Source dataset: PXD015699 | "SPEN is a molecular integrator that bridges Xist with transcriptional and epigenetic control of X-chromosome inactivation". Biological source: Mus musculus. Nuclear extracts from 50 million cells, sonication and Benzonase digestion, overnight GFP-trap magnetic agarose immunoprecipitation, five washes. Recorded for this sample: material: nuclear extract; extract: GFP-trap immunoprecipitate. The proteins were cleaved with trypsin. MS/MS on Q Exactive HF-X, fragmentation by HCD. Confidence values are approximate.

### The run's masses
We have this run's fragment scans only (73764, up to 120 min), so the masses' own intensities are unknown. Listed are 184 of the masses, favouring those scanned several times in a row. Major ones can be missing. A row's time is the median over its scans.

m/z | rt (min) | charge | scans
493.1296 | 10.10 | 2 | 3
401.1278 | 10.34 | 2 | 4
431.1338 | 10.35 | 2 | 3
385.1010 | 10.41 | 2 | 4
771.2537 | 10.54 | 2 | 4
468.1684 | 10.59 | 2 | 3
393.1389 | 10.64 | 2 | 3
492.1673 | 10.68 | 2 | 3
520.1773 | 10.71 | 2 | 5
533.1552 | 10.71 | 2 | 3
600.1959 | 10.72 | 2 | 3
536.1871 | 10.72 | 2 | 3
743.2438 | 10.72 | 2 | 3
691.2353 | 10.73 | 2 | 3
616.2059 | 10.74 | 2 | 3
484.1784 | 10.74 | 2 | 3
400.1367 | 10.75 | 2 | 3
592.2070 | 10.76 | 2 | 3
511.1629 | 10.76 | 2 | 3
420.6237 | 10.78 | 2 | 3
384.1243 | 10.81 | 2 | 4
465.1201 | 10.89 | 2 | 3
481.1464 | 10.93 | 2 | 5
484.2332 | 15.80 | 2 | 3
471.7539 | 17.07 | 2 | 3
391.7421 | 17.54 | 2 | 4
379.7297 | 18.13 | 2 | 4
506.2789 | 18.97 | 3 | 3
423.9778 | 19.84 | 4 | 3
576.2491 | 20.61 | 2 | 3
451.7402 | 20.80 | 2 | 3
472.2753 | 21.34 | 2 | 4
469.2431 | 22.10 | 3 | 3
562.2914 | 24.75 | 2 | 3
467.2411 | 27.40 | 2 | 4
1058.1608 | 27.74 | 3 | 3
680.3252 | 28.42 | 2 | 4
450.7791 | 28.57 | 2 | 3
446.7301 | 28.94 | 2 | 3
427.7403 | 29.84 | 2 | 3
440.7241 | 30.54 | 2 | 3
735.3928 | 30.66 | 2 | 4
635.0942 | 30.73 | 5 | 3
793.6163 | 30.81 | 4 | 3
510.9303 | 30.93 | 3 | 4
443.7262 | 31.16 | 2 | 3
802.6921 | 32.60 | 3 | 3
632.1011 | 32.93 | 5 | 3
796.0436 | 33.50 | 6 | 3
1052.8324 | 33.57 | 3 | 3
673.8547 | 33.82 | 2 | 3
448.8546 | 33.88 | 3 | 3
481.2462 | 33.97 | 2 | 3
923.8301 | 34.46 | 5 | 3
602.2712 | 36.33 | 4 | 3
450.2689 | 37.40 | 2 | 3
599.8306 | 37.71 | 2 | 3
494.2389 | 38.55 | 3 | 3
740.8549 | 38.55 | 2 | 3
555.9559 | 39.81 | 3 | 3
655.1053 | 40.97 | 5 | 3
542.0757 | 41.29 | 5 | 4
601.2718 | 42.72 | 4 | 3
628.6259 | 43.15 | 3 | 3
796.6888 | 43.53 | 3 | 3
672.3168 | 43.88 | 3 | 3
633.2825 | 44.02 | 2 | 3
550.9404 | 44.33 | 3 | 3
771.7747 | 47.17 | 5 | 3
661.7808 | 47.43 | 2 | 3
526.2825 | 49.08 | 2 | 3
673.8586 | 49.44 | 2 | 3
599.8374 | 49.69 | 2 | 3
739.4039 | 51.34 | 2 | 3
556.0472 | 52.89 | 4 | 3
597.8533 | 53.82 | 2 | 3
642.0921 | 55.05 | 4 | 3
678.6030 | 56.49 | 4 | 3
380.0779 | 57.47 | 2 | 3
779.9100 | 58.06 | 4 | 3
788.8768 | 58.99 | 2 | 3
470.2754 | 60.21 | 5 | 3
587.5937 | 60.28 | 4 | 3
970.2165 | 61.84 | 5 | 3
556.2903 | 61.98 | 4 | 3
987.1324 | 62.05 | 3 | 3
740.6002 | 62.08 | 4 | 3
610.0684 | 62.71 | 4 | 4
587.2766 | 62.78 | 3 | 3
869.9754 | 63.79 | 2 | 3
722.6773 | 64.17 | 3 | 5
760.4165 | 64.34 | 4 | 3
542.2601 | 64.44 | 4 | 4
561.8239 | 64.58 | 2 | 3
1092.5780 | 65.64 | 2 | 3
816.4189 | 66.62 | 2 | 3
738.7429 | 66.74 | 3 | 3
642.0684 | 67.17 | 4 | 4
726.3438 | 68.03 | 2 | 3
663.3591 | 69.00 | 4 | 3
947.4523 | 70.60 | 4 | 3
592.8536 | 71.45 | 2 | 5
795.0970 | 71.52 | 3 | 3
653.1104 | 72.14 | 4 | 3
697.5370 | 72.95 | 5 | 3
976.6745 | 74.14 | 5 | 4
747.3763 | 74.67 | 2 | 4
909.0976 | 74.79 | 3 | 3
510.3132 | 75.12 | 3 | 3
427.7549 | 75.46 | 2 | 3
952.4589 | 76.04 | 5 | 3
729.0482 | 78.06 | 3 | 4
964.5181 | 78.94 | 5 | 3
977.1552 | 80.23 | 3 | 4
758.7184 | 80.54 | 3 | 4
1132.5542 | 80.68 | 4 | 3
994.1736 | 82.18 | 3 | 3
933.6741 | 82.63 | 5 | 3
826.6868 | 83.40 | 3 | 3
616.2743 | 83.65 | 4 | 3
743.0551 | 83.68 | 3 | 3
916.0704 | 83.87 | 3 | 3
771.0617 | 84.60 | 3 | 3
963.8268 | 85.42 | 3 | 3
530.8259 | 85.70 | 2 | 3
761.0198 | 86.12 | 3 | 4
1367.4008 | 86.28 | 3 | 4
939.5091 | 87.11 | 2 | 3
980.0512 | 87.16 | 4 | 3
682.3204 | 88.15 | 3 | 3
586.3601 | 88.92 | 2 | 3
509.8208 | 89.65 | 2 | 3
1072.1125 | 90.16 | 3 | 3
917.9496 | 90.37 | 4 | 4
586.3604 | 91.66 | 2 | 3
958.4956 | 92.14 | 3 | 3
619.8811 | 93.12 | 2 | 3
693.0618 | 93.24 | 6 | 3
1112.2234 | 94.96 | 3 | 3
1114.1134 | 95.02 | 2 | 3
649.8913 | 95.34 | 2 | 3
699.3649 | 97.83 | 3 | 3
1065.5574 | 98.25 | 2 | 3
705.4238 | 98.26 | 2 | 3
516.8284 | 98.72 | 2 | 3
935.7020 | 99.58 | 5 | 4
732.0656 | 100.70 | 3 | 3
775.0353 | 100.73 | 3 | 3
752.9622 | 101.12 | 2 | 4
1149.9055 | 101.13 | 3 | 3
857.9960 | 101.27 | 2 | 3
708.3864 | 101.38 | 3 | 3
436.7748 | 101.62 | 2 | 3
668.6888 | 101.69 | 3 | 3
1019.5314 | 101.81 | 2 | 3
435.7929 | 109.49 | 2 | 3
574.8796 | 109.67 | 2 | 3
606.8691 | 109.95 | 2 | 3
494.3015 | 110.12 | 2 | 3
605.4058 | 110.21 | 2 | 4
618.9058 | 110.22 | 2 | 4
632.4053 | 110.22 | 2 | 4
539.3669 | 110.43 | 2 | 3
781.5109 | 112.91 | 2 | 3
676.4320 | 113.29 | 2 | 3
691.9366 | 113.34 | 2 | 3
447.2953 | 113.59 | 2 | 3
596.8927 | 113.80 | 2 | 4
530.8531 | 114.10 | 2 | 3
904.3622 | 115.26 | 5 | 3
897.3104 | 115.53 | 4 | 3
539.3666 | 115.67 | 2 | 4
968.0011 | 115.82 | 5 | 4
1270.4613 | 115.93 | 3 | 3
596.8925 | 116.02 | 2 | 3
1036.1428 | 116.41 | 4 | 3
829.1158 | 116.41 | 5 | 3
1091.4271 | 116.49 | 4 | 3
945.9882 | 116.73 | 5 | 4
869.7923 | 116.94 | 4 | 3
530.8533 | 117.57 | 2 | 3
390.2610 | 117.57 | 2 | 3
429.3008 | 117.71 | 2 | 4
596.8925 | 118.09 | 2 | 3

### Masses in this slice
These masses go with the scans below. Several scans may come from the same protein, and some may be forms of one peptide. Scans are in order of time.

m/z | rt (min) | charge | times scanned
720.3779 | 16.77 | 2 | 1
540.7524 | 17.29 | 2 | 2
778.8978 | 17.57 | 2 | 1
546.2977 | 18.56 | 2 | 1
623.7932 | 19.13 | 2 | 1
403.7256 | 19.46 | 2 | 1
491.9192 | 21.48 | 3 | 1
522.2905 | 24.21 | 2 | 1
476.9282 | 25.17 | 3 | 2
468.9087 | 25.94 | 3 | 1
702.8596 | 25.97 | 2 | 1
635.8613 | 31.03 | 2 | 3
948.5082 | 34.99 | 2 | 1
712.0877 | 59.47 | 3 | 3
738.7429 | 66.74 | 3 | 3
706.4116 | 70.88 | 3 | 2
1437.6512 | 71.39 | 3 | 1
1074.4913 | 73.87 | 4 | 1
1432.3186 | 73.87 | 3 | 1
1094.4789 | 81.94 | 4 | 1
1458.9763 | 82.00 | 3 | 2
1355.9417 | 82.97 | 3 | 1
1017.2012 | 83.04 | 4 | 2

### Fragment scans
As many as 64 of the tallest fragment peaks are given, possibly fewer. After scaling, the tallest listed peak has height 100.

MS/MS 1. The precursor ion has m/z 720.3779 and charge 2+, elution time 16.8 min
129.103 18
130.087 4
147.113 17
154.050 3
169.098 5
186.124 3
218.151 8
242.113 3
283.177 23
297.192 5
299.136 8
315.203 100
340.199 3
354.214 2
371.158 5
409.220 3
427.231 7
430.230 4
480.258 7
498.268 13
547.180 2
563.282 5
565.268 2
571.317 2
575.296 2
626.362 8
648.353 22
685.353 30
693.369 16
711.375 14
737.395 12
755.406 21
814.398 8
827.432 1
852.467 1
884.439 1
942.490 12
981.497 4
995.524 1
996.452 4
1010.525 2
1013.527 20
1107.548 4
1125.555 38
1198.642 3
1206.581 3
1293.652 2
Assignment: SGPGKAKEPGTDPAK, secure
From: Zinc finger protein 609 (Znf609, Q8BZ47)
Explained peaks: 129.103 -> y1-18; 130.087 -> y1-17; 147.113 -> y1; 169.098 -> internal PA; 186.124 -> internal GK; 218.151 -> y2; 242.113 -> b3; 283.177 -> internal PGK; 297.192 -> y3-18; 299.136 -> b4; 315.203 -> y3; 340.199 -> internal GPGK; 354.214 -> internal PGKA; 371.158 -> internal PGTD; 409.220 -> b5-18; 427.231 -> b5; 430.230 -> y4; 480.258 -> b6-18; 498.268 -> b6; 563.282 -> b12^2; 571.317 -> y11^2; 626.362 -> b7; 648.353 -> y13^2; 685.353 -> y7; 711.375 -> precursor-18^2; 737.395 -> b8-18; 755.406 -> b8; 814.398 -> y8; 852.467 -> b9; 942.490 -> y9; 995.524 -> y10-18; 1010.525 -> b11; 1013.527 -> y10; 1107.548 -> b12-18; 1125.555 -> b12; 1198.642 -> y12; 1293.652 -> b14

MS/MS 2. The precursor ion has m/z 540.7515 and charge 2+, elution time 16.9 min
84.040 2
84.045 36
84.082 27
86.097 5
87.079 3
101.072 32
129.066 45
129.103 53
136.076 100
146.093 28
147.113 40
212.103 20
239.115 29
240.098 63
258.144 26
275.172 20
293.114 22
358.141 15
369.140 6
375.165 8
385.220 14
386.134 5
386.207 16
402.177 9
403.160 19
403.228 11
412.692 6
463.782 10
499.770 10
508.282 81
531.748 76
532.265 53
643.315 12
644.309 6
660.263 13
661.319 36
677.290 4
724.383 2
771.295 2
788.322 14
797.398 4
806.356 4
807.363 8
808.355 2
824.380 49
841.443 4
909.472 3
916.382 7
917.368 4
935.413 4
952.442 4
Assignment: QQYEEQQK, secure
From: Zinc finger protein 609 (Znf609, Q8BZ47)
Explained peaks: 84.045 -> imm E-18; 84.082 -> imm K-17; 101.072 -> a1; 129.103 -> y1-18; 136.076 -> imm Y; 147.113 -> y1; 239.115 -> b2-18; 240.098 -> b2-17; 258.144 -> y2-17; 275.172 -> y2; 293.114 -> internal YE; 385.220 -> y3-18; 386.207 -> y3-17; 402.177 -> b3-18; 403.160 -> b3-17; 403.228 -> y3; 412.692 -> y6^2; 531.748 -> precursor-18^2; 532.265 -> y4; 643.315 -> y5-18; 660.263 -> b5-18; 661.319 -> y5; 788.322 -> b6-18; 806.356 -> y6-18; 807.363 -> y6-17; 824.380 -> y6; 916.382 -> b7-18; 917.368 -> b7-17; 935.413 -> y7-17; 952.442 -> y7

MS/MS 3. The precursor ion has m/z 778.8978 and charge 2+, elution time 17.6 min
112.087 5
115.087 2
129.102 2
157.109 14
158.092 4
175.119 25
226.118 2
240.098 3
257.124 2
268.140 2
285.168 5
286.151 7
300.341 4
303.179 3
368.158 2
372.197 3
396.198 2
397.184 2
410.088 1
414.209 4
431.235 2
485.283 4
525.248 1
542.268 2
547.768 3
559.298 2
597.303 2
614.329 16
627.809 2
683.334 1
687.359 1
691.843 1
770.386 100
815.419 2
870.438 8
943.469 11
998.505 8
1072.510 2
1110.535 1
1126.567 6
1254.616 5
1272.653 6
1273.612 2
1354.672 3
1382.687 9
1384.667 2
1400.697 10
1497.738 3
Assignment: RQSLEQQQQQQR, secure
From: Zinc finger protein 609 (Znf609, Q8BZ47)
Explained peaks: 112.087 -> imm R-17; 157.109 -> y1-18; 158.092 -> y1-17; 175.119 -> y1; 257.124 -> internal QQ; 268.140 -> b2-17; 285.168 -> b2; 286.151 -> y2-17; 303.179 -> y2; 372.197 -> b3; 414.209 -> y3-17; 431.235 -> y3; 485.283 -> b4; 542.268 -> y4-17; 559.298 -> y4; 597.303 -> b5-17; 614.329 -> b5; 627.809 -> b10^2; 683.334 -> b11-17^2; 687.359 -> y5; 691.843 -> b11^2; 770.386 -> precursor-17^2; 815.419 -> y6; 870.438 -> b7; 943.469 -> y7; 998.505 -> b8; 1072.510 -> y8; 1126.567 -> b9; 1254.616 -> b10; 1272.653 -> y10; 1382.687 -> b11; 1400.697 -> y11

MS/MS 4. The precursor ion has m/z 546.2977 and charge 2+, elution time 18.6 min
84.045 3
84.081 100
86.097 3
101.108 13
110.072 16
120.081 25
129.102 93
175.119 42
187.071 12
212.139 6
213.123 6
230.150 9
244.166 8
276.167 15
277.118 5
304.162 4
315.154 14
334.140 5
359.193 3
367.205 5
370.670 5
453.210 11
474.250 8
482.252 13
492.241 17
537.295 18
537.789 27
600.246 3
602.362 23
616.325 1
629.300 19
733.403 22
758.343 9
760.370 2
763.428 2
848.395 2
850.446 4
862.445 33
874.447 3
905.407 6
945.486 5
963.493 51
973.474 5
Assignment: KTEMGLKER, secure
From: Zinc finger protein 609 (Znf609, Q8BZ47)
Explained peaks: 84.045 -> imm E-18; 84.081 -> imm K-17; 86.097 -> imm L/I; 101.108 -> a1; 175.119 -> y1; 212.139 -> b2-18; 213.123 -> b2-17; 230.150 -> b2; 304.162 -> y2; 359.193 -> b3; 367.205 -> y6^2; 482.252 -> y8^2; 537.295 -> precursor-18^2; 537.789 -> precursor-17^2; 602.362 -> y5; 733.403 -> y6; 862.445 -> y7; 945.486 -> y8-18; 963.493 -> y8
Probably mixed in: GEFEHSETR [z=2] - 187.071 -> b2; 276.167 -> y2; 334.140 -> b3; 492.241 -> y4; 600.246 -> b5; 629.300 -> y5; 758.343 -> y6; 905.407 -> y7

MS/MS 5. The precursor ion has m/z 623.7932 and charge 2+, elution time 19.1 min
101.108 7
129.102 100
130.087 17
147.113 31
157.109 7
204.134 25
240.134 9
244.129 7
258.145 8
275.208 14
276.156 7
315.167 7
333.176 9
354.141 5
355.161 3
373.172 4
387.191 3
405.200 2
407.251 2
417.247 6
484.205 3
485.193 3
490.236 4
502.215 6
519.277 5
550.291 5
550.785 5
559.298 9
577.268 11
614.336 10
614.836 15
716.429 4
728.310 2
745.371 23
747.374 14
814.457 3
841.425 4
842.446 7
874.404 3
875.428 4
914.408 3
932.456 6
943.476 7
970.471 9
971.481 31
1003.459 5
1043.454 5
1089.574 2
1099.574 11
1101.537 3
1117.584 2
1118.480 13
Assignment: KDEEPESVEGK, secure
From: Zinc finger protein 609 (Znf609, Q8BZ47)
Explained peaks: 101.108 -> a1; 129.102 -> y1-18; 130.087 -> y1-17; 147.113 -> y1; 204.134 -> y2; 244.129 -> b2; 315.167 -> y3-18; 333.176 -> y3; 355.161 -> b3-18; 373.172 -> b3; 484.205 -> b4-18; 485.193 -> b4-17; 502.215 -> b4; 519.277 -> y5; 728.310 -> b6; 745.371 -> y7; 914.408 -> b8; 1003.459 -> y9; 1043.454 -> b9; 1118.480 -> y10

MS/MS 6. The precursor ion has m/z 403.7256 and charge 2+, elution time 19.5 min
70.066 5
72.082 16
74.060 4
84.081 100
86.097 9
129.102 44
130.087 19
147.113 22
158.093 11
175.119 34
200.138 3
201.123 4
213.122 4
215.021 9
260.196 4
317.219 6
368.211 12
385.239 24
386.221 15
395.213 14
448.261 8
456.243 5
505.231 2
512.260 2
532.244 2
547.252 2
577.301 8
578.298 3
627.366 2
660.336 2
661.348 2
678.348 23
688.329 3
Compared with scan 4, this peptide measures about 285.14 Da lighter. Moved by the same mass: scan 4's y5 to 317.219 (y3 here), y6 to 448.261 (y4 here), y7 to 577.301 (y5 here), y8 to 678.348 (y6 here).
Assignment: KTEMGLK, secure
From: Zinc finger protein 609 (Znf609, Q8BZ47) (or a close relative)
Explained peaks: 74.060 -> imm T; 84.081 -> imm K-17; 86.097 -> imm L/I; 129.102 -> y1-18; 130.087 -> y1-17; 147.113 -> y1; 213.122 -> b2-17; 260.196 -> y2; 317.219 -> y3; 395.213 -> precursor-17^2; 448.261 -> y4; 547.252 -> b5; 577.301 -> y5; 660.336 -> b6; 678.348 -> y6

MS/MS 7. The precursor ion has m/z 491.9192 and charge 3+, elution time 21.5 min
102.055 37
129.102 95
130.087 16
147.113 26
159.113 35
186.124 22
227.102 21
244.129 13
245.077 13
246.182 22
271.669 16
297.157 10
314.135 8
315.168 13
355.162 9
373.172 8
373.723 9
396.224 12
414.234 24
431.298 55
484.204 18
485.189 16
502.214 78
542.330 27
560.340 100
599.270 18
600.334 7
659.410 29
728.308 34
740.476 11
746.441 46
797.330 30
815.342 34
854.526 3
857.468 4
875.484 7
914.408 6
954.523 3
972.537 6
Compared with scan 5, the neutral mass is about 227.16 Da heavier. Recurring here: scan 5's b2, b3, b4, b6, b8 and y1. Moved by the same mass: that scan's y2 to 431.298 (y4 here), y3 to 560.340 (y5 here), y5 to 746.441 (y7 here), y7 to 972.537 (y9 here).
Assignment: KDEEPESVEGKVK, secure
From: Zinc finger protein 609 (Znf609, Q8BZ47)
Explained peaks: 102.055 -> imm E; 129.102 -> y1-18; 130.087 -> y1-17; 147.113 -> y1; 186.124 -> internal GK; 227.102 -> b2-17; 244.129 -> b2; 245.077 -> internal DE; 246.182 -> y2; 271.669 -> y5-18^2; 297.157 -> internal EGK-18; 314.135 -> internal PES; 315.168 -> internal EGK; 355.162 -> b3-18; 373.172 -> b3; 373.723 -> y7^2; 414.234 -> internal VEGK; 431.298 -> y4; 484.204 -> b4-18; 485.189 -> b4-17; 502.214 -> b4; 542.330 -> y5-18; 560.340 -> y5; 599.270 -> b5; 659.410 -> y6; 728.308 -> b6; 746.441 -> y7; 797.330 -> b7-18; 815.342 -> b7; 857.468 -> y8-18; 875.484 -> y8; 914.408 -> b8; 954.523 -> y9-18; 972.537 -> y9

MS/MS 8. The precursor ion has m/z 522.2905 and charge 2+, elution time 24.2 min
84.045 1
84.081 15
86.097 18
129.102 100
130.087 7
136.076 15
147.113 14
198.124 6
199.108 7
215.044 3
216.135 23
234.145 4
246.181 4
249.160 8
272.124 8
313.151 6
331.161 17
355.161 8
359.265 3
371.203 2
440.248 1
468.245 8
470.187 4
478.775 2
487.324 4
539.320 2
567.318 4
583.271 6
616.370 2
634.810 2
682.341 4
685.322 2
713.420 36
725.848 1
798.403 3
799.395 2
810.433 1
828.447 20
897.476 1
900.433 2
Assignment: SKDPEQLVK, secure
From: Zinc finger protein 609 (Znf609, Q8BZ47)
Explained peaks: 84.045 -> imm E-18; 84.081 -> imm K-17; 86.097 -> imm L/I; 129.102 -> y1-18; 130.087 -> y1-17; 147.113 -> y1; 198.124 -> b2-18; 199.108 -> b2-17; 216.135 -> b2; 246.181 -> y2; 313.151 -> b3-18; 331.161 -> b3; 355.161 -> internal PEQ; 359.265 -> y3; 468.245 -> internal PEQL; 470.187 -> internal DPEQ; 478.775 -> y8^2; 487.324 -> y4; 567.318 -> internal PEQLV; 616.370 -> y5; 685.322 -> b6; 713.420 -> y6; 798.403 -> b7; 810.433 -> y7-18; 828.447 -> y7; 897.476 -> b8

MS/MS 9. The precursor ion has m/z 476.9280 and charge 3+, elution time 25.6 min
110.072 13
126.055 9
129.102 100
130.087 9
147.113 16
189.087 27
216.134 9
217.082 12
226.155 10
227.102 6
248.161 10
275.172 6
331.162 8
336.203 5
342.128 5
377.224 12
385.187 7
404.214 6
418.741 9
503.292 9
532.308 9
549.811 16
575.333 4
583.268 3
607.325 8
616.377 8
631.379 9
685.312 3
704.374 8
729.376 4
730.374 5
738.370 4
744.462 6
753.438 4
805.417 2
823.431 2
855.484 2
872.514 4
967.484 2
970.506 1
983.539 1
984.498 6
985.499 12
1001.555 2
Relative to scan 8, the neutral mass is about 385.20 Da heavier. Recurring here: scan 8's b2, b3, b6 and y1. Shifted by that mass: scan 8's y2 to 631.379 (y6 here), y3 to 744.462 (y7 here), y4 to 872.514 (y8 here), y5 to 1001.555 (y9 here).
Assignment: SKDPEQLVKEGAK, secure
From: Zinc finger protein 609 (Znf609, Q8BZ47)
Explained peaks: 129.102 -> y1-18; 130.087 -> y1-17; 147.113 -> y1; 216.134 -> b2; 275.172 -> y3; 331.162 -> b3; 342.128 -> internal DPE; 404.214 -> y4; 532.308 -> y5; 549.811 -> y10^2; 607.325 -> y11^2; 631.379 -> y6; 685.312 -> b6; 744.462 -> y7; 872.514 -> y8; 1001.555 -> y9

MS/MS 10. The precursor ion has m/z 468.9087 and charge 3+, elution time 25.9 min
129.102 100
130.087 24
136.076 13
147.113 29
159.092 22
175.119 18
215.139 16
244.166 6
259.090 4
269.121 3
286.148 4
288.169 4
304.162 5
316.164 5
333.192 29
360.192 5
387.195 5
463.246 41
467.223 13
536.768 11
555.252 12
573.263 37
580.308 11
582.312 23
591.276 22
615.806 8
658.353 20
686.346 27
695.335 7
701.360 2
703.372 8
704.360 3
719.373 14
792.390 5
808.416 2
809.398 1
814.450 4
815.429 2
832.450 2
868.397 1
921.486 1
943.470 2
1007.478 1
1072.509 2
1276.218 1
Assignment: EREASLKEEWK, secure
From: Zinc finger protein 609 (Znf609, Q8BZ47)
Explained peaks: 129.102 -> y1-18; 130.087 -> y1-17; 147.113 -> y1; 159.092 -> imm W; 259.090 -> internal EE; 269.121 -> b2-17; 286.148 -> b2; 316.164 -> y2-17; 333.192 -> y2; 360.192 -> y5^2; 387.195 -> a3; 463.246 -> b8-18^2; 536.768 -> b9^2; 555.252 -> b5-18; 573.263 -> b5; 591.276 -> y4; 658.353 -> a6; 686.346 -> b6; 701.360 -> y5-18; 719.373 -> y5; 814.450 -> b7; 815.429 -> y6-17; 832.450 -> y6; 943.470 -> b8
Probably mixed in: ELSRKPDIYER [z=3] - 175.119 -> y1; 304.162 -> y2; 467.223 -> y3; 580.308 -> y4; 695.335 -> y5; 792.390 -> y6

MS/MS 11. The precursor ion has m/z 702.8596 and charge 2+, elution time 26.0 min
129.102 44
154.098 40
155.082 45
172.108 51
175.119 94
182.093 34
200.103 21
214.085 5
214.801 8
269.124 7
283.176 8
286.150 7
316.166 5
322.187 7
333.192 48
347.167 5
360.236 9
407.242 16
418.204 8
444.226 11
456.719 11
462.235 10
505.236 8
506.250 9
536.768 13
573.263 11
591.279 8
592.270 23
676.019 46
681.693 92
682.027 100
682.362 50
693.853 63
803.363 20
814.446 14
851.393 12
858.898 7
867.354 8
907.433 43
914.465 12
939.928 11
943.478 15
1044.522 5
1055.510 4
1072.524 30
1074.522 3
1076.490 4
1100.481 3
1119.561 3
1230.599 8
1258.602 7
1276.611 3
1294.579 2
The same neutral mass as scan 10, at another charge and at about the same time. The peaks in common include scan 10's b2, b5, b7, b8, b9^2, y2 and y4.
Assignment: EREASLKEEWK, secure
From: Zinc finger protein 609 (Znf609, Q8BZ47)
Explained peaks: 129.102 -> y1-18; 269.124 -> b2-17; 286.150 -> b2; 316.166 -> y2-17; 333.192 -> y2; 444.226 -> y3-18; 462.235 -> y3; 536.768 -> b9^2; 573.263 -> b5; 591.279 -> y4; 693.853 -> precursor-18^2; 814.446 -> b7; 943.478 -> b8; 1055.510 -> b9-17; 1072.524 -> b9; 1119.561 -> y9; 1258.602 -> b10

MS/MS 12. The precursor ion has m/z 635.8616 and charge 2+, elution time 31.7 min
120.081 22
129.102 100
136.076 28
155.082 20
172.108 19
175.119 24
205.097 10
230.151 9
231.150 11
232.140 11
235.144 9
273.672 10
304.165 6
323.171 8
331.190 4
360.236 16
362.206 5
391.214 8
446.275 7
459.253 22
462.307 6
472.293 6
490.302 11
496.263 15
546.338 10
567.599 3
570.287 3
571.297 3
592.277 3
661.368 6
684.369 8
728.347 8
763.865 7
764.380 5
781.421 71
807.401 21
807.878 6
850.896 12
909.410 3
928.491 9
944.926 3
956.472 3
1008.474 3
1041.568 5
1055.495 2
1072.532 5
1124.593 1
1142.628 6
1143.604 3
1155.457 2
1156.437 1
Assignment: KTLFPPQPQSK, secure
From: Zinc finger protein 609 (Znf609, Q8BZ47)
Explained peaks: 120.081 -> imm F; 129.102 -> y1-18; 230.151 -> b2; 323.171 -> internal PPQ; 362.206 -> y3; 391.214 -> y7^2; 459.253 -> y4; 462.307 -> a4; 472.293 -> b4-18; 490.302 -> b4; 570.287 -> y5-17; 684.369 -> y6; 781.421 -> y7; 928.491 -> y8; 1041.568 -> y9; 1124.593 -> b10; 1142.628 -> y10

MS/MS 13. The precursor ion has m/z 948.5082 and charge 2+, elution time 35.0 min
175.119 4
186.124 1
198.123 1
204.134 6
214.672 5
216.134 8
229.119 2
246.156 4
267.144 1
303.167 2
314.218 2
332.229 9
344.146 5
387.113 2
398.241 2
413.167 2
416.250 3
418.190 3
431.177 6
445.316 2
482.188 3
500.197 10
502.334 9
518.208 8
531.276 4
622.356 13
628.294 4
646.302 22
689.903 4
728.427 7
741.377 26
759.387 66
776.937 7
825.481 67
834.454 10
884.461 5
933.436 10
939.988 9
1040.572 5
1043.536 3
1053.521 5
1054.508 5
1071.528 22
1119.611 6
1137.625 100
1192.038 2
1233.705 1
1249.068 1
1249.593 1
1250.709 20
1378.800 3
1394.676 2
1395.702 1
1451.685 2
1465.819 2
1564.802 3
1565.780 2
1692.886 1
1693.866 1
Assignment: LDDSSKLPSQPPEGLKGK, secure
From: Zinc finger protein 609 (Znf609, Q8BZ47)
Explained peaks: 186.124 -> y2-18; 198.123 -> internal SK-18; 204.134 -> y2; 216.134 -> internal SK; 229.119 -> b2; 303.167 -> internal SSK; 314.218 -> y3-18; 332.229 -> y3; 344.146 -> b3; 413.167 -> b4-18; 416.250 -> internal SSKL; 418.190 -> internal DSSK; 431.177 -> b4; 445.316 -> y4; 500.197 -> b5-18; 502.334 -> y5; 518.208 -> b5; 622.356 -> internal PPEGLK; 628.294 -> b6-18; 646.302 -> b6; 689.903 -> y13^2; 728.427 -> y7; 741.377 -> b7-18; 759.387 -> b7; 776.937 -> y15^2; 825.481 -> y8; 834.454 -> y16^2; 939.988 -> precursor-17^2; 1040.572 -> y10; 1043.536 -> a10; 1053.521 -> b10-18; 1054.508 -> b10-17; 1071.528 -> b10; 1119.611 -> y11-18; 1137.625 -> y11; 1250.709 -> y12; 1378.800 -> y13; 1394.676 -> b13; 1451.685 -> b14; 1692.886 -> b16

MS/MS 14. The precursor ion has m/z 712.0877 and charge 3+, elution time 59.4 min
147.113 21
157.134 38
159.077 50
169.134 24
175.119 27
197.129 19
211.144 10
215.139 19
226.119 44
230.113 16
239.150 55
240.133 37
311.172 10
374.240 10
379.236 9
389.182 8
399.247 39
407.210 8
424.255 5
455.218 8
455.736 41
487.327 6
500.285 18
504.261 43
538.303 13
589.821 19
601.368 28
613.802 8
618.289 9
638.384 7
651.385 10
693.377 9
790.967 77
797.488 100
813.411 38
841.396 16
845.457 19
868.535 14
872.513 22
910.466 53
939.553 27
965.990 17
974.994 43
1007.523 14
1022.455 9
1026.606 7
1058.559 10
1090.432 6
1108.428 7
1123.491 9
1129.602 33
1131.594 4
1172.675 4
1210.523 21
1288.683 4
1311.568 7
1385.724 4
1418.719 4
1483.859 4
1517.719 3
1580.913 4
Assignment: QKPSIPPTLTKAPSLTDLVK, probable
From: Zinc finger protein 609 (Znf609, Q8BZ47)
Explained peaks: 147.113 -> y1; 239.150 -> b2-18; 240.133 -> b2-17; 638.384 -> internal PPTLTK; 651.385 -> b6; 790.967 -> y15^2; 872.513 -> y8; 939.553 -> y18^2; 1172.675 -> y11; 1483.859 -> y14; 1580.913 -> y15

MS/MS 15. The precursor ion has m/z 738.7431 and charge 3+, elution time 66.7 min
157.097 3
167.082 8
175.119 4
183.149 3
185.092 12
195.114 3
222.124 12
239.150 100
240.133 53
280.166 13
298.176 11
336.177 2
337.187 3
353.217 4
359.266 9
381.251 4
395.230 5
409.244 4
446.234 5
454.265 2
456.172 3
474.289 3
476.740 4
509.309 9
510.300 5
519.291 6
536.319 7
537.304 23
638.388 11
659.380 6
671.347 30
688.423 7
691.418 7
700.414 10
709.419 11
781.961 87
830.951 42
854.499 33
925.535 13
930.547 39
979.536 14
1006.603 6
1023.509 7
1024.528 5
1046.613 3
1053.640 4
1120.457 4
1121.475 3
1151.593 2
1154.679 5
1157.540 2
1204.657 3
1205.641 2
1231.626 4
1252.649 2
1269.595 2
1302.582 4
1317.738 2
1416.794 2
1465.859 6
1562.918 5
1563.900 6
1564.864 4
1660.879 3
Against scan 14, the neutral mass is about 79.97 Da heavier. Shifted by that mass, divided by the ion's charge: that scan's y11 to 1252.649, y15 to 1660.879, y15^2 to 830.951, y18^2 to 979.536.
Assignment: QKPSIPPTLTKAPS(ph)LTDLVK, probable
From: Zinc finger protein 609 (Znf609, Q8BZ47)
Explained peaks: 157.097 -> internal PS-28; 167.082 -> internal PS-18; 185.092 -> internal PS; 195.114 -> internal PP; 239.150 -> b2-18; 240.133 -> b2-17; 280.166 -> internal PSI-18; 298.176 -> internal PSI; 337.187 -> b3-17; 359.266 -> y3; 395.230 -> internal PSIP; 409.244 -> internal IPPT; 474.289 -> y4; 476.740 -> y8^2; 536.319 -> b5-18; 537.304 -> b5-17; 638.388 -> internal PPTLTK; 688.423 -> y6; 781.961 -> y15-98^2; 830.951 -> y15^2; 854.499 -> y8-98; 925.535 -> y9-98; 930.547 -> y18-98^2; 979.536 -> y18^2; 1023.509 -> y9; 1053.640 -> y10-98; 1151.593 -> y10; 1154.679 -> y11-98; 1252.649 -> y11; 1465.859 -> y14-98; 1562.918 -> y15-98; 1660.879 -> y15

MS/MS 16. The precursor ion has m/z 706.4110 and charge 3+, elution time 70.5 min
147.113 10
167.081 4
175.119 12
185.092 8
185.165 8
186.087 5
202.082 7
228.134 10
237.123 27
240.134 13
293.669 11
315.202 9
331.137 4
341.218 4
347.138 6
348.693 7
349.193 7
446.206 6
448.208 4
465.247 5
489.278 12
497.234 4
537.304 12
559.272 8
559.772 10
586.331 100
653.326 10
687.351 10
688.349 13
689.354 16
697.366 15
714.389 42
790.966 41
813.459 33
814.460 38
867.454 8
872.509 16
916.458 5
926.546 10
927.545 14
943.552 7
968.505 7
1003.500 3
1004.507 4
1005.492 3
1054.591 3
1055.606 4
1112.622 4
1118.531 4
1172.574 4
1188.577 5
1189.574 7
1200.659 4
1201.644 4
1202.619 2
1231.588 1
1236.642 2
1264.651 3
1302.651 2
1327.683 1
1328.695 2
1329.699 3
Relative to scan 14, this peptide measures about 17.03 Da lighter. Shared peaks include scan 14's y1, y8 and y15^2.
Assignment: (pyro)-QKPSIPPTLTKAPSLTDLVK, probable
From: Zinc finger protein 609 (Znf609, Q8BZ47)
Explained peaks: 147.113 -> y1; 240.134 -> b2; 537.304 -> b5; 714.389 -> b7-17; 790.966 -> y15^2; 872.509 -> y8; 943.552 -> y9

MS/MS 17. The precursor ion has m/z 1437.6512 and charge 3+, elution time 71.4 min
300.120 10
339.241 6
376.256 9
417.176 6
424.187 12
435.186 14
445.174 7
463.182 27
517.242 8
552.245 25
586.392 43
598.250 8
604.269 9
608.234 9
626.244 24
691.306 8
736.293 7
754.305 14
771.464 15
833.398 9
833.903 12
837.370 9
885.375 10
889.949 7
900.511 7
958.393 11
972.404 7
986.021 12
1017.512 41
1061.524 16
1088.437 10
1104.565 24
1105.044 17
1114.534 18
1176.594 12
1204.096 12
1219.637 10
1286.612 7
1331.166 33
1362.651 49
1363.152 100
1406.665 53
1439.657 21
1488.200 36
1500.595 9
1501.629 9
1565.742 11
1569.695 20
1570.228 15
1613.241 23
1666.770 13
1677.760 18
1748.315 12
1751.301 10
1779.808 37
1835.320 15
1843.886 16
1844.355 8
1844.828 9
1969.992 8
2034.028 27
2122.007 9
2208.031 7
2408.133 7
Assignment: DSPYYQGFESYYSPGYAQSSPGTLTSSSQAGM(ox)EGQPLKTK, probable
From: Zinc finger protein 609 (Znf609, Q8BZ47)
Explained peaks: 300.120 -> b3; 339.241 -> internal PLK; 376.256 -> y3; 424.187 -> internal PYY; 435.186 -> a4; 445.174 -> b4-18; 463.182 -> b4; 517.242 -> internal PGYAQ; 552.245 -> internal PYYQ; 586.392 -> y5; 598.250 -> a5; 604.269 -> internal PGYAQS; 608.234 -> b5-18; 626.244 -> b5; 736.293 -> b6-18; 754.305 -> b6; 771.464 -> y7; 833.398 -> y16^2; 833.903 -> y16^2 13C; 889.949 -> y17^2; 900.511 -> y8; 958.393 -> b8; 1017.512 -> y20^2; 1104.565 -> y10; 1204.096 -> y24^2; 1362.651 -> y27^2; 1363.152 -> y27^2 13C; 1500.595 -> b12; 2034.028 -> y20

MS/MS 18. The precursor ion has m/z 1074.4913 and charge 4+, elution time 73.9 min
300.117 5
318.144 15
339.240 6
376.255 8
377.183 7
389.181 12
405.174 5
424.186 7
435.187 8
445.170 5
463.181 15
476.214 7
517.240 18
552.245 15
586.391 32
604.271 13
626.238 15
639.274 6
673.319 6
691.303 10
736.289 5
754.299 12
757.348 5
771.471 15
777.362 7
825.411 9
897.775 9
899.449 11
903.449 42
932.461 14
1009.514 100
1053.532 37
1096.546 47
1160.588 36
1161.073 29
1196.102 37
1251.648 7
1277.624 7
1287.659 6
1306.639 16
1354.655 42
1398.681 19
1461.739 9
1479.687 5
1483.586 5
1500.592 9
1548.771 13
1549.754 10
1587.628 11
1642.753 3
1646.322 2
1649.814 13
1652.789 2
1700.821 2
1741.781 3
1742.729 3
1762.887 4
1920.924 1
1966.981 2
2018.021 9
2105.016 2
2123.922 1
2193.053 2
Relative to scan 17, the neutral mass is about 16.00 Da lighter. Shared peaks include that scan's b3, b4, b5, b6, b12, y3, y5 and y7. Moved by the same mass, divided by the ion's charge: scan 17's y16^2 to 825.411, y20 to 2018.021, y20^2 to 1009.514, y24^2 to 1196.102, y27^2 to 1354.655.
Assignment: DSPYYQGFESYYSPGYAQSSPGTLTSSSQAGMEGQPLKTK, secure
From: Zinc finger protein 609 (Znf609, Q8BZ47)
Explained peaks: 300.117 -> b3; 318.144 -> internal PGY; 339.240 -> internal PLK; 376.255 -> y3; 389.181 -> internal PGYA; 405.174 -> internal YSPG; 424.186 -> internal PYY; 435.187 -> a4; 445.170 -> b4-18; 463.181 -> b4; 517.240 -> internal PGYAQ; 552.245 -> internal PYYQ; 586.391 -> y5; 604.271 -> internal PGYAQS; 626.238 -> b5; 736.289 -> b6-18; 754.299 -> b6; 771.471 -> y7; 825.411 -> y16^2; 903.449 -> y27^3; 932.461 -> y18^2; 1009.514 -> y20^2; 1096.546 -> y22^2; 1160.588 -> y23^2; 1196.102 -> y24^2; 1277.624 -> y25^2; 1287.659 -> y12; 1354.655 -> y27^2; 1461.739 -> y14; 1479.687 -> y29^2; 1483.586 -> b12-17; 1500.592 -> b12; 1548.771 -> y15; 1587.628 -> b13; 1649.814 -> y16; 1762.887 -> y17; 2018.021 -> y20; 2105.016 -> y21

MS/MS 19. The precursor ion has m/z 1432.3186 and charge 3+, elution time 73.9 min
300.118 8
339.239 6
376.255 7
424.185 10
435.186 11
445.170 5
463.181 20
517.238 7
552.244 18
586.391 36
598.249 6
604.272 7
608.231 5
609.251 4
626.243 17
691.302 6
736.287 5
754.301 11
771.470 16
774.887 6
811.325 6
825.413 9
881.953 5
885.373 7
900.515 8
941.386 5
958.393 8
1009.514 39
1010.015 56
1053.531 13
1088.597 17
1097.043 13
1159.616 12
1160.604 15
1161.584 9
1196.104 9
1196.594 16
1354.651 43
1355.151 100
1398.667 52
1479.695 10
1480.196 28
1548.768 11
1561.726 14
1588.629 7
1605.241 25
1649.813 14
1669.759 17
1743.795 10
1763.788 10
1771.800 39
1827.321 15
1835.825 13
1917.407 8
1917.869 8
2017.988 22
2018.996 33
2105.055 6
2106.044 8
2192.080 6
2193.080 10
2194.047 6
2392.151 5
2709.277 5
The same neutral mass as scan 18, in a different charge state and at about the same time. Recurring here: that scan's y5, y7, y15, y16, y16^2, y20^2, y21 and y27^2.
Assignment: DSPYYQGFESYYSPGYAQSSPGTLTSSSQAGMEGQPLKTK, secure
From: Zinc finger protein 609 (Znf609, Q8BZ47)
Explained peaks: 300.118 -> b3; 339.239 -> internal PLK; 376.255 -> y3; 424.185 -> internal PYY; 435.186 -> a4; 445.170 -> b4-18; 463.181 -> b4; 517.238 -> internal PGYAQ; 552.244 -> internal PYYQ; 586.391 -> y5; 598.249 -> a5; 604.272 -> internal PGYAQS; 608.231 -> b5-18; 626.243 -> b5; 736.287 -> b6-18; 754.301 -> b6; 771.470 -> y7; 774.887 -> y15^2; 811.325 -> b7; 825.413 -> y16^2; 881.953 -> y17^2; 900.515 -> y8; 958.393 -> b8; 1009.514 -> y20^2; 1010.015 -> y20^2 13C; 1159.616 -> y11; 1354.651 -> y27^2; 1355.151 -> y27^2 13C; 1548.768 -> y15; 1649.813 -> y16; 2105.055 -> y21; 2106.044 -> y21 13C; 2192.080 -> y22; 2193.080 -> y22 13C

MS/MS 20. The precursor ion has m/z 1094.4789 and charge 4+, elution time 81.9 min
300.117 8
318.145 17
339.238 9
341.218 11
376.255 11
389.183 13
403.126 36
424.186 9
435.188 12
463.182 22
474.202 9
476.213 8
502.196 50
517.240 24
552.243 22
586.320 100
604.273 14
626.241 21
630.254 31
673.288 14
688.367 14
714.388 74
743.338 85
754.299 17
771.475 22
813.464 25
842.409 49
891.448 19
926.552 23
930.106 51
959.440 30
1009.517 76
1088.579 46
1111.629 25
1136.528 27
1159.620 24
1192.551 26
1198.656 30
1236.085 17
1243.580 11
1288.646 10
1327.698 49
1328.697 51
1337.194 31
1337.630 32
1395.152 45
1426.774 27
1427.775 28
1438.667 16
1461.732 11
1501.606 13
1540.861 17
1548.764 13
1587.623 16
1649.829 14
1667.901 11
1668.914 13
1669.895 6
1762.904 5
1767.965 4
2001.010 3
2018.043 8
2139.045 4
Relative to scan 18, the neutral mass is about 79.95 Da heavier. The peaks in common include that scan's y3, y7, y14, y15, y16, y17, y20 and y20^2. Shifted by that mass, divided by the ion's charge: that scan's y22^2 to 1136.528, y24^2 to 1236.085, y27^3 to 930.106.
Assignment: DSPYYQGFESYYSPGYAQSS(ph)PGTLTSSSQAGMEGQPLKTK, favoured; DSPYYQGFESYYSPGYAQS(ph)SPGTLTSSSQAGMEGQPLKTK, outside chance
Same sequence; the site is what is uncertain.
From: Zinc finger protein 609 (Znf609, Q8BZ47)
Explained peaks (best match): 300.117 -> b3; 318.145 -> internal PGY; 339.238 -> internal PLK; 376.255 -> y3; 389.183 -> internal PGYA; 424.186 -> internal PYY; 435.188 -> a4; 463.182 -> b4; 517.240 -> internal PGYAQ; 552.243 -> internal PYYQ; 604.273 -> internal PGYAQS; 626.241 -> b5; 754.299 -> b6; 771.475 -> y7; 930.106 -> y27^3; 1009.517 -> y20^2; 1088.579 -> y10; 1136.528 -> y22^2; 1159.620 -> y11; 1236.085 -> y24^2; 1337.630 -> y26-17^2; 1461.732 -> y14; 1548.764 -> y15; 1587.623 -> b13; 1649.829 -> y16; 1762.904 -> y17; 2001.010 -> y20-17; 2018.043 -> y20

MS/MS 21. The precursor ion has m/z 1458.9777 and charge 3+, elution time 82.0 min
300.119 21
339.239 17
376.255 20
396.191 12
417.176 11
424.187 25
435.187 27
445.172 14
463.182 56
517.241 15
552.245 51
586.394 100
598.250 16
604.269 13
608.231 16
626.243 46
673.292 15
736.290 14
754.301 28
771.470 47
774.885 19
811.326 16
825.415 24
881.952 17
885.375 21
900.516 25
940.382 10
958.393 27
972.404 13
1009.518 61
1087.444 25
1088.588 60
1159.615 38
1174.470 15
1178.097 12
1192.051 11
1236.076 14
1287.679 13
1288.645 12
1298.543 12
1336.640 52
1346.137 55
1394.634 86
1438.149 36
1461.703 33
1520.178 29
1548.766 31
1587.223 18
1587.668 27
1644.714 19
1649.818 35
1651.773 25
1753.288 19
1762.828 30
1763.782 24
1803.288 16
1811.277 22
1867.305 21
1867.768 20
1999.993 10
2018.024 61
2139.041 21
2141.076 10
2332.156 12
Compared with scan 18, the neutral mass is about 79.98 Da heavier. Recurring here: that scan's y5, y7, y12, y15, y16, y16^2, y20 and y20^2. Moved by the same mass, divided by the ion's charge: scan 18's y24^2 to 1236.076, y27^2 to 1394.634.
Assignment: DSPYYQGFESYYSPGYAQSS(ph)PGTLTSSSQAGMEGQPLKTK, favoured; DSPYYQGFESYYSPGYAQS(ph)SPGTLTSSSQAGMEGQPLKTK, outside chance; DSPYYQGFESYYSPGY(ph)AQSSPGTLTSSSQAGMEGQPLKTK, outside chance
Same sequence; the site is what is uncertain.
From: Zinc finger protein 609 (Znf609, Q8BZ47)
Explained peaks (best match): 300.119 -> b3; 339.239 -> internal PLK; 376.255 -> y3; 424.187 -> internal PYY; 435.187 -> a4; 445.172 -> b4-18; 463.182 -> b4; 517.241 -> internal PGYAQ; 552.245 -> internal PYYQ; 586.394 -> y5; 598.250 -> a5; 604.269 -> internal PGYAQS; 608.231 -> b5-18; 626.243 -> b5; 736.290 -> b6-18; 754.301 -> b6; 771.470 -> y7; 774.885 -> y15^2; 811.326 -> b7; 825.415 -> y16^2; 881.952 -> y17^2; 900.516 -> y8; 940.382 -> b8-18; 958.393 -> b8; 1009.518 -> y20^2; 1087.444 -> b9; 1088.588 -> y10; 1159.615 -> y11; 1174.470 -> b10; 1192.051 -> y23-17^2; 1236.076 -> y24^2; 1287.679 -> y12; 1346.137 -> y26^2; 1394.634 -> y27^2; 1438.149 -> y28^2; 1548.766 -> y15; 1644.714 -> y31^2; 1649.818 -> y16; 1811.277 -> y34^2; 1999.993 -> y20-18; 2018.024 -> y20

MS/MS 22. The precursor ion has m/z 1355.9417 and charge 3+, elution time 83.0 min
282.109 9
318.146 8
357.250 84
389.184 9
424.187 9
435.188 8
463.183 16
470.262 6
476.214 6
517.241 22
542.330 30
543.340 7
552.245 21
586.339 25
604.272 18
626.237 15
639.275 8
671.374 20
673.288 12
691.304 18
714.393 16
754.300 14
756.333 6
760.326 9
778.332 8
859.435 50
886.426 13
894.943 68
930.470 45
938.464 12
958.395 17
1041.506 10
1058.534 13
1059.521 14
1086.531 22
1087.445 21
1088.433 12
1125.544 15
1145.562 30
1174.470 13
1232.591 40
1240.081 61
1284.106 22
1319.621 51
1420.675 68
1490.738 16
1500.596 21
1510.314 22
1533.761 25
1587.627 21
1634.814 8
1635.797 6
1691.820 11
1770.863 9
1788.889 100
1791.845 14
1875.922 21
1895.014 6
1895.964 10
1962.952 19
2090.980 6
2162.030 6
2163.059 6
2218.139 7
Relative to scan 19, the neutral mass is about 229.13 Da lighter. Recurring here: scan 19's b4, b5, b6 and b8. Shifted by that mass: scan 19's y5 to 357.250 (y3 here), y7 to 542.330 (y5 here), y8 to 671.374 (y6 here), y11 to 930.470 (y9 here), y15 to 1319.621 (y13 here).
Assignment: DSPYYQGFESYYSPGYAQSSPGTLTSSSQAGMEGQPLK, secure
From: Zinc finger protein 609 (Znf609, Q8BZ47)
Explained peaks: 282.109 -> b3-18; 318.146 -> internal PGY; 357.250 -> y3; 389.184 -> internal PGYA; 424.187 -> internal PYY; 435.188 -> a4; 463.183 -> b4; 470.262 -> internal PGTLT; 517.241 -> internal PGYAQ; 542.330 -> y5; 552.245 -> internal PYYQ; 604.272 -> internal PGYAQS; 626.237 -> b5; 671.374 -> y6; 754.300 -> b6; 756.333 -> internal PYYQGF; 859.435 -> y8; 886.426 -> y18-17^2; 894.943 -> y18^2; 930.470 -> y9; 938.464 -> y19^2; 958.395 -> b8; 1041.506 -> y10-17; 1058.534 -> y10; 1087.445 -> b9; 1145.562 -> y11; 1174.470 -> b10; 1232.591 -> y12; 1240.081 -> y25^2; 1319.621 -> y13; 1420.675 -> y14; 1500.596 -> b12; 1533.761 -> y15; 1587.627 -> b13; 1634.814 -> y16; 1691.820 -> y17; 1770.863 -> y18-18; 1788.889 -> y18; 1875.922 -> y19; 1962.952 -> y20; 2090.980 -> y21; 2162.030 -> y22

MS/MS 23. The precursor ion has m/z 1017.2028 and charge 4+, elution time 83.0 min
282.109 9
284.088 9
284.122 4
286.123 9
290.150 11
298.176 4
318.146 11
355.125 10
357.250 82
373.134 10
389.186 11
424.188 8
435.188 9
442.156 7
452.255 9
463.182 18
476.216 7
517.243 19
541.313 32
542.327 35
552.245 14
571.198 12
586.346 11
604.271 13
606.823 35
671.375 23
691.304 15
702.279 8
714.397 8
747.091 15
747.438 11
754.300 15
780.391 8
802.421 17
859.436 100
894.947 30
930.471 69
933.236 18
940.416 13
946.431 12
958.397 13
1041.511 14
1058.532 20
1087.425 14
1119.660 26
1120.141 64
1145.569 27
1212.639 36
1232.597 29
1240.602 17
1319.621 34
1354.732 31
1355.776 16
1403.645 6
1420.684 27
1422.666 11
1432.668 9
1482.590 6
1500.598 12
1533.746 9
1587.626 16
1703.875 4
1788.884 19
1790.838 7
Same neutral mass as scan 22, at another charge and at about the same time. The peaks in common include that scan's y10, y11, y12, y13, y14, y15, y18 and y18^2.
Assignment: DSPYYQGFESYYSPGYAQSSPGTLTSSSQAGMEGQPLK, secure
From: Zinc finger protein 609 (Znf609, Q8BZ47)
Explained peaks: 282.109 -> b3-18; 318.146 -> internal PGY; 357.250 -> y3; 389.186 -> internal PGYA; 424.188 -> internal PYY; 435.188 -> a4; 463.182 -> b4; 517.243 -> internal PGYAQ; 542.327 -> y5; 552.245 -> internal PYYQ; 604.271 -> internal PGYAQS; 671.375 -> y6; 754.300 -> b6; 802.421 -> y7; 859.436 -> y8; 894.947 -> y18^2; 930.471 -> y9; 958.397 -> b8; 1041.511 -> y10-17; 1058.532 -> y10; 1087.425 -> b9; 1145.569 -> y11; 1232.597 -> y12; 1319.621 -> y13; 1403.645 -> y14-17; 1420.684 -> y14; 1482.590 -> b12-18; 1500.598 -> b12; 1533.746 -> y15; 1587.626 -> b13; 1788.884 -> y18

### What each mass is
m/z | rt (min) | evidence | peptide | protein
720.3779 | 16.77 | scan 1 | SGPGKAKEPGTDPAK | Znf609
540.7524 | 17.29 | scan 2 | QQYEEQQK | Znf609
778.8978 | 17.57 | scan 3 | RQSLEQQQQQQR | Znf609
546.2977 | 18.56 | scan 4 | KTEMGLKER | Znf609
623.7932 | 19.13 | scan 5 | KDEEPESVEGK | Znf609
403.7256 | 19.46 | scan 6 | KTEMGLK | Znf609 (or a close relative)
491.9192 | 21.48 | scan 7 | KDEEPESVEGKVK | Znf609
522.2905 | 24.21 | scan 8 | SKDPEQLVK | Znf609
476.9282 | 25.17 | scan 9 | SKDPEQLVKEGAK | Znf609
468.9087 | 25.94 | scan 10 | EREASLKEEWK | Znf609
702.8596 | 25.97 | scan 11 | EREASLKEEWK | Znf609
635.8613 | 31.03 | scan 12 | KTLFPPQPQSK | Znf609
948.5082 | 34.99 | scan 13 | LDDSSKLPSQPPEGLKGK | Znf609
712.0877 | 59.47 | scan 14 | QKPSIPPTLTKAPSLTDLVK | Znf609
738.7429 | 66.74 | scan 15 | QKPSIPPTLTKAPS(ph)LTDLVK | Znf609
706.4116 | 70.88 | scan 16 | (pyro)-QKPSIPPTLTKAPSLTDLVK | Znf609
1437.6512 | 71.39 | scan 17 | DSPYYQGFESYYSPGYAQSSPGTLTSSSQAGM(ox)EGQPLKTK | Znf609
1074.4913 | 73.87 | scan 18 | DSPYYQGFESYYSPGYAQSSPGTLTSSSQAGMEGQPLKTK | Znf609
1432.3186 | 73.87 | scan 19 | DSPYYQGFESYYSPGYAQSSPGTLTSSSQAGMEGQPLKTK | Znf609
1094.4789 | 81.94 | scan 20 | DSPYYQGFESYYSPGYAQSS(ph)PGTLTSSSQAGMEGQPLKTK (site uncertain) | Znf609
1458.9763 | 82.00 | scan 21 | DSPYYQGFESYYSPGYAQSS(ph)PGTLTSSSQAGMEGQPLKTK (site uncertain) | Znf609
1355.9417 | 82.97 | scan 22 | DSPYYQGFESYYSPGYAQSSPGTLTSSSQAGMEGQPLK | Znf609
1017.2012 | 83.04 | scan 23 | DSPYYQGFESYYSPGYAQSSPGTLTSSSQAGMEGQPLK | Znf609

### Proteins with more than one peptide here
- Scans 1, 2, 3, 4, 5, 6, 7, 8, 9, 10, 11, 12, 13, 14, 15, 16, 17, 18, 19, 20, 21, 22 and 23: 15 peptides of Zinc finger protein 609 (Znf609, Q8BZ47). These scans cover residues 863-939, 1002-1021, 1026-1078 and 1085-1102 of its 1413 residues. 1 of the peptides could also come from a close relative.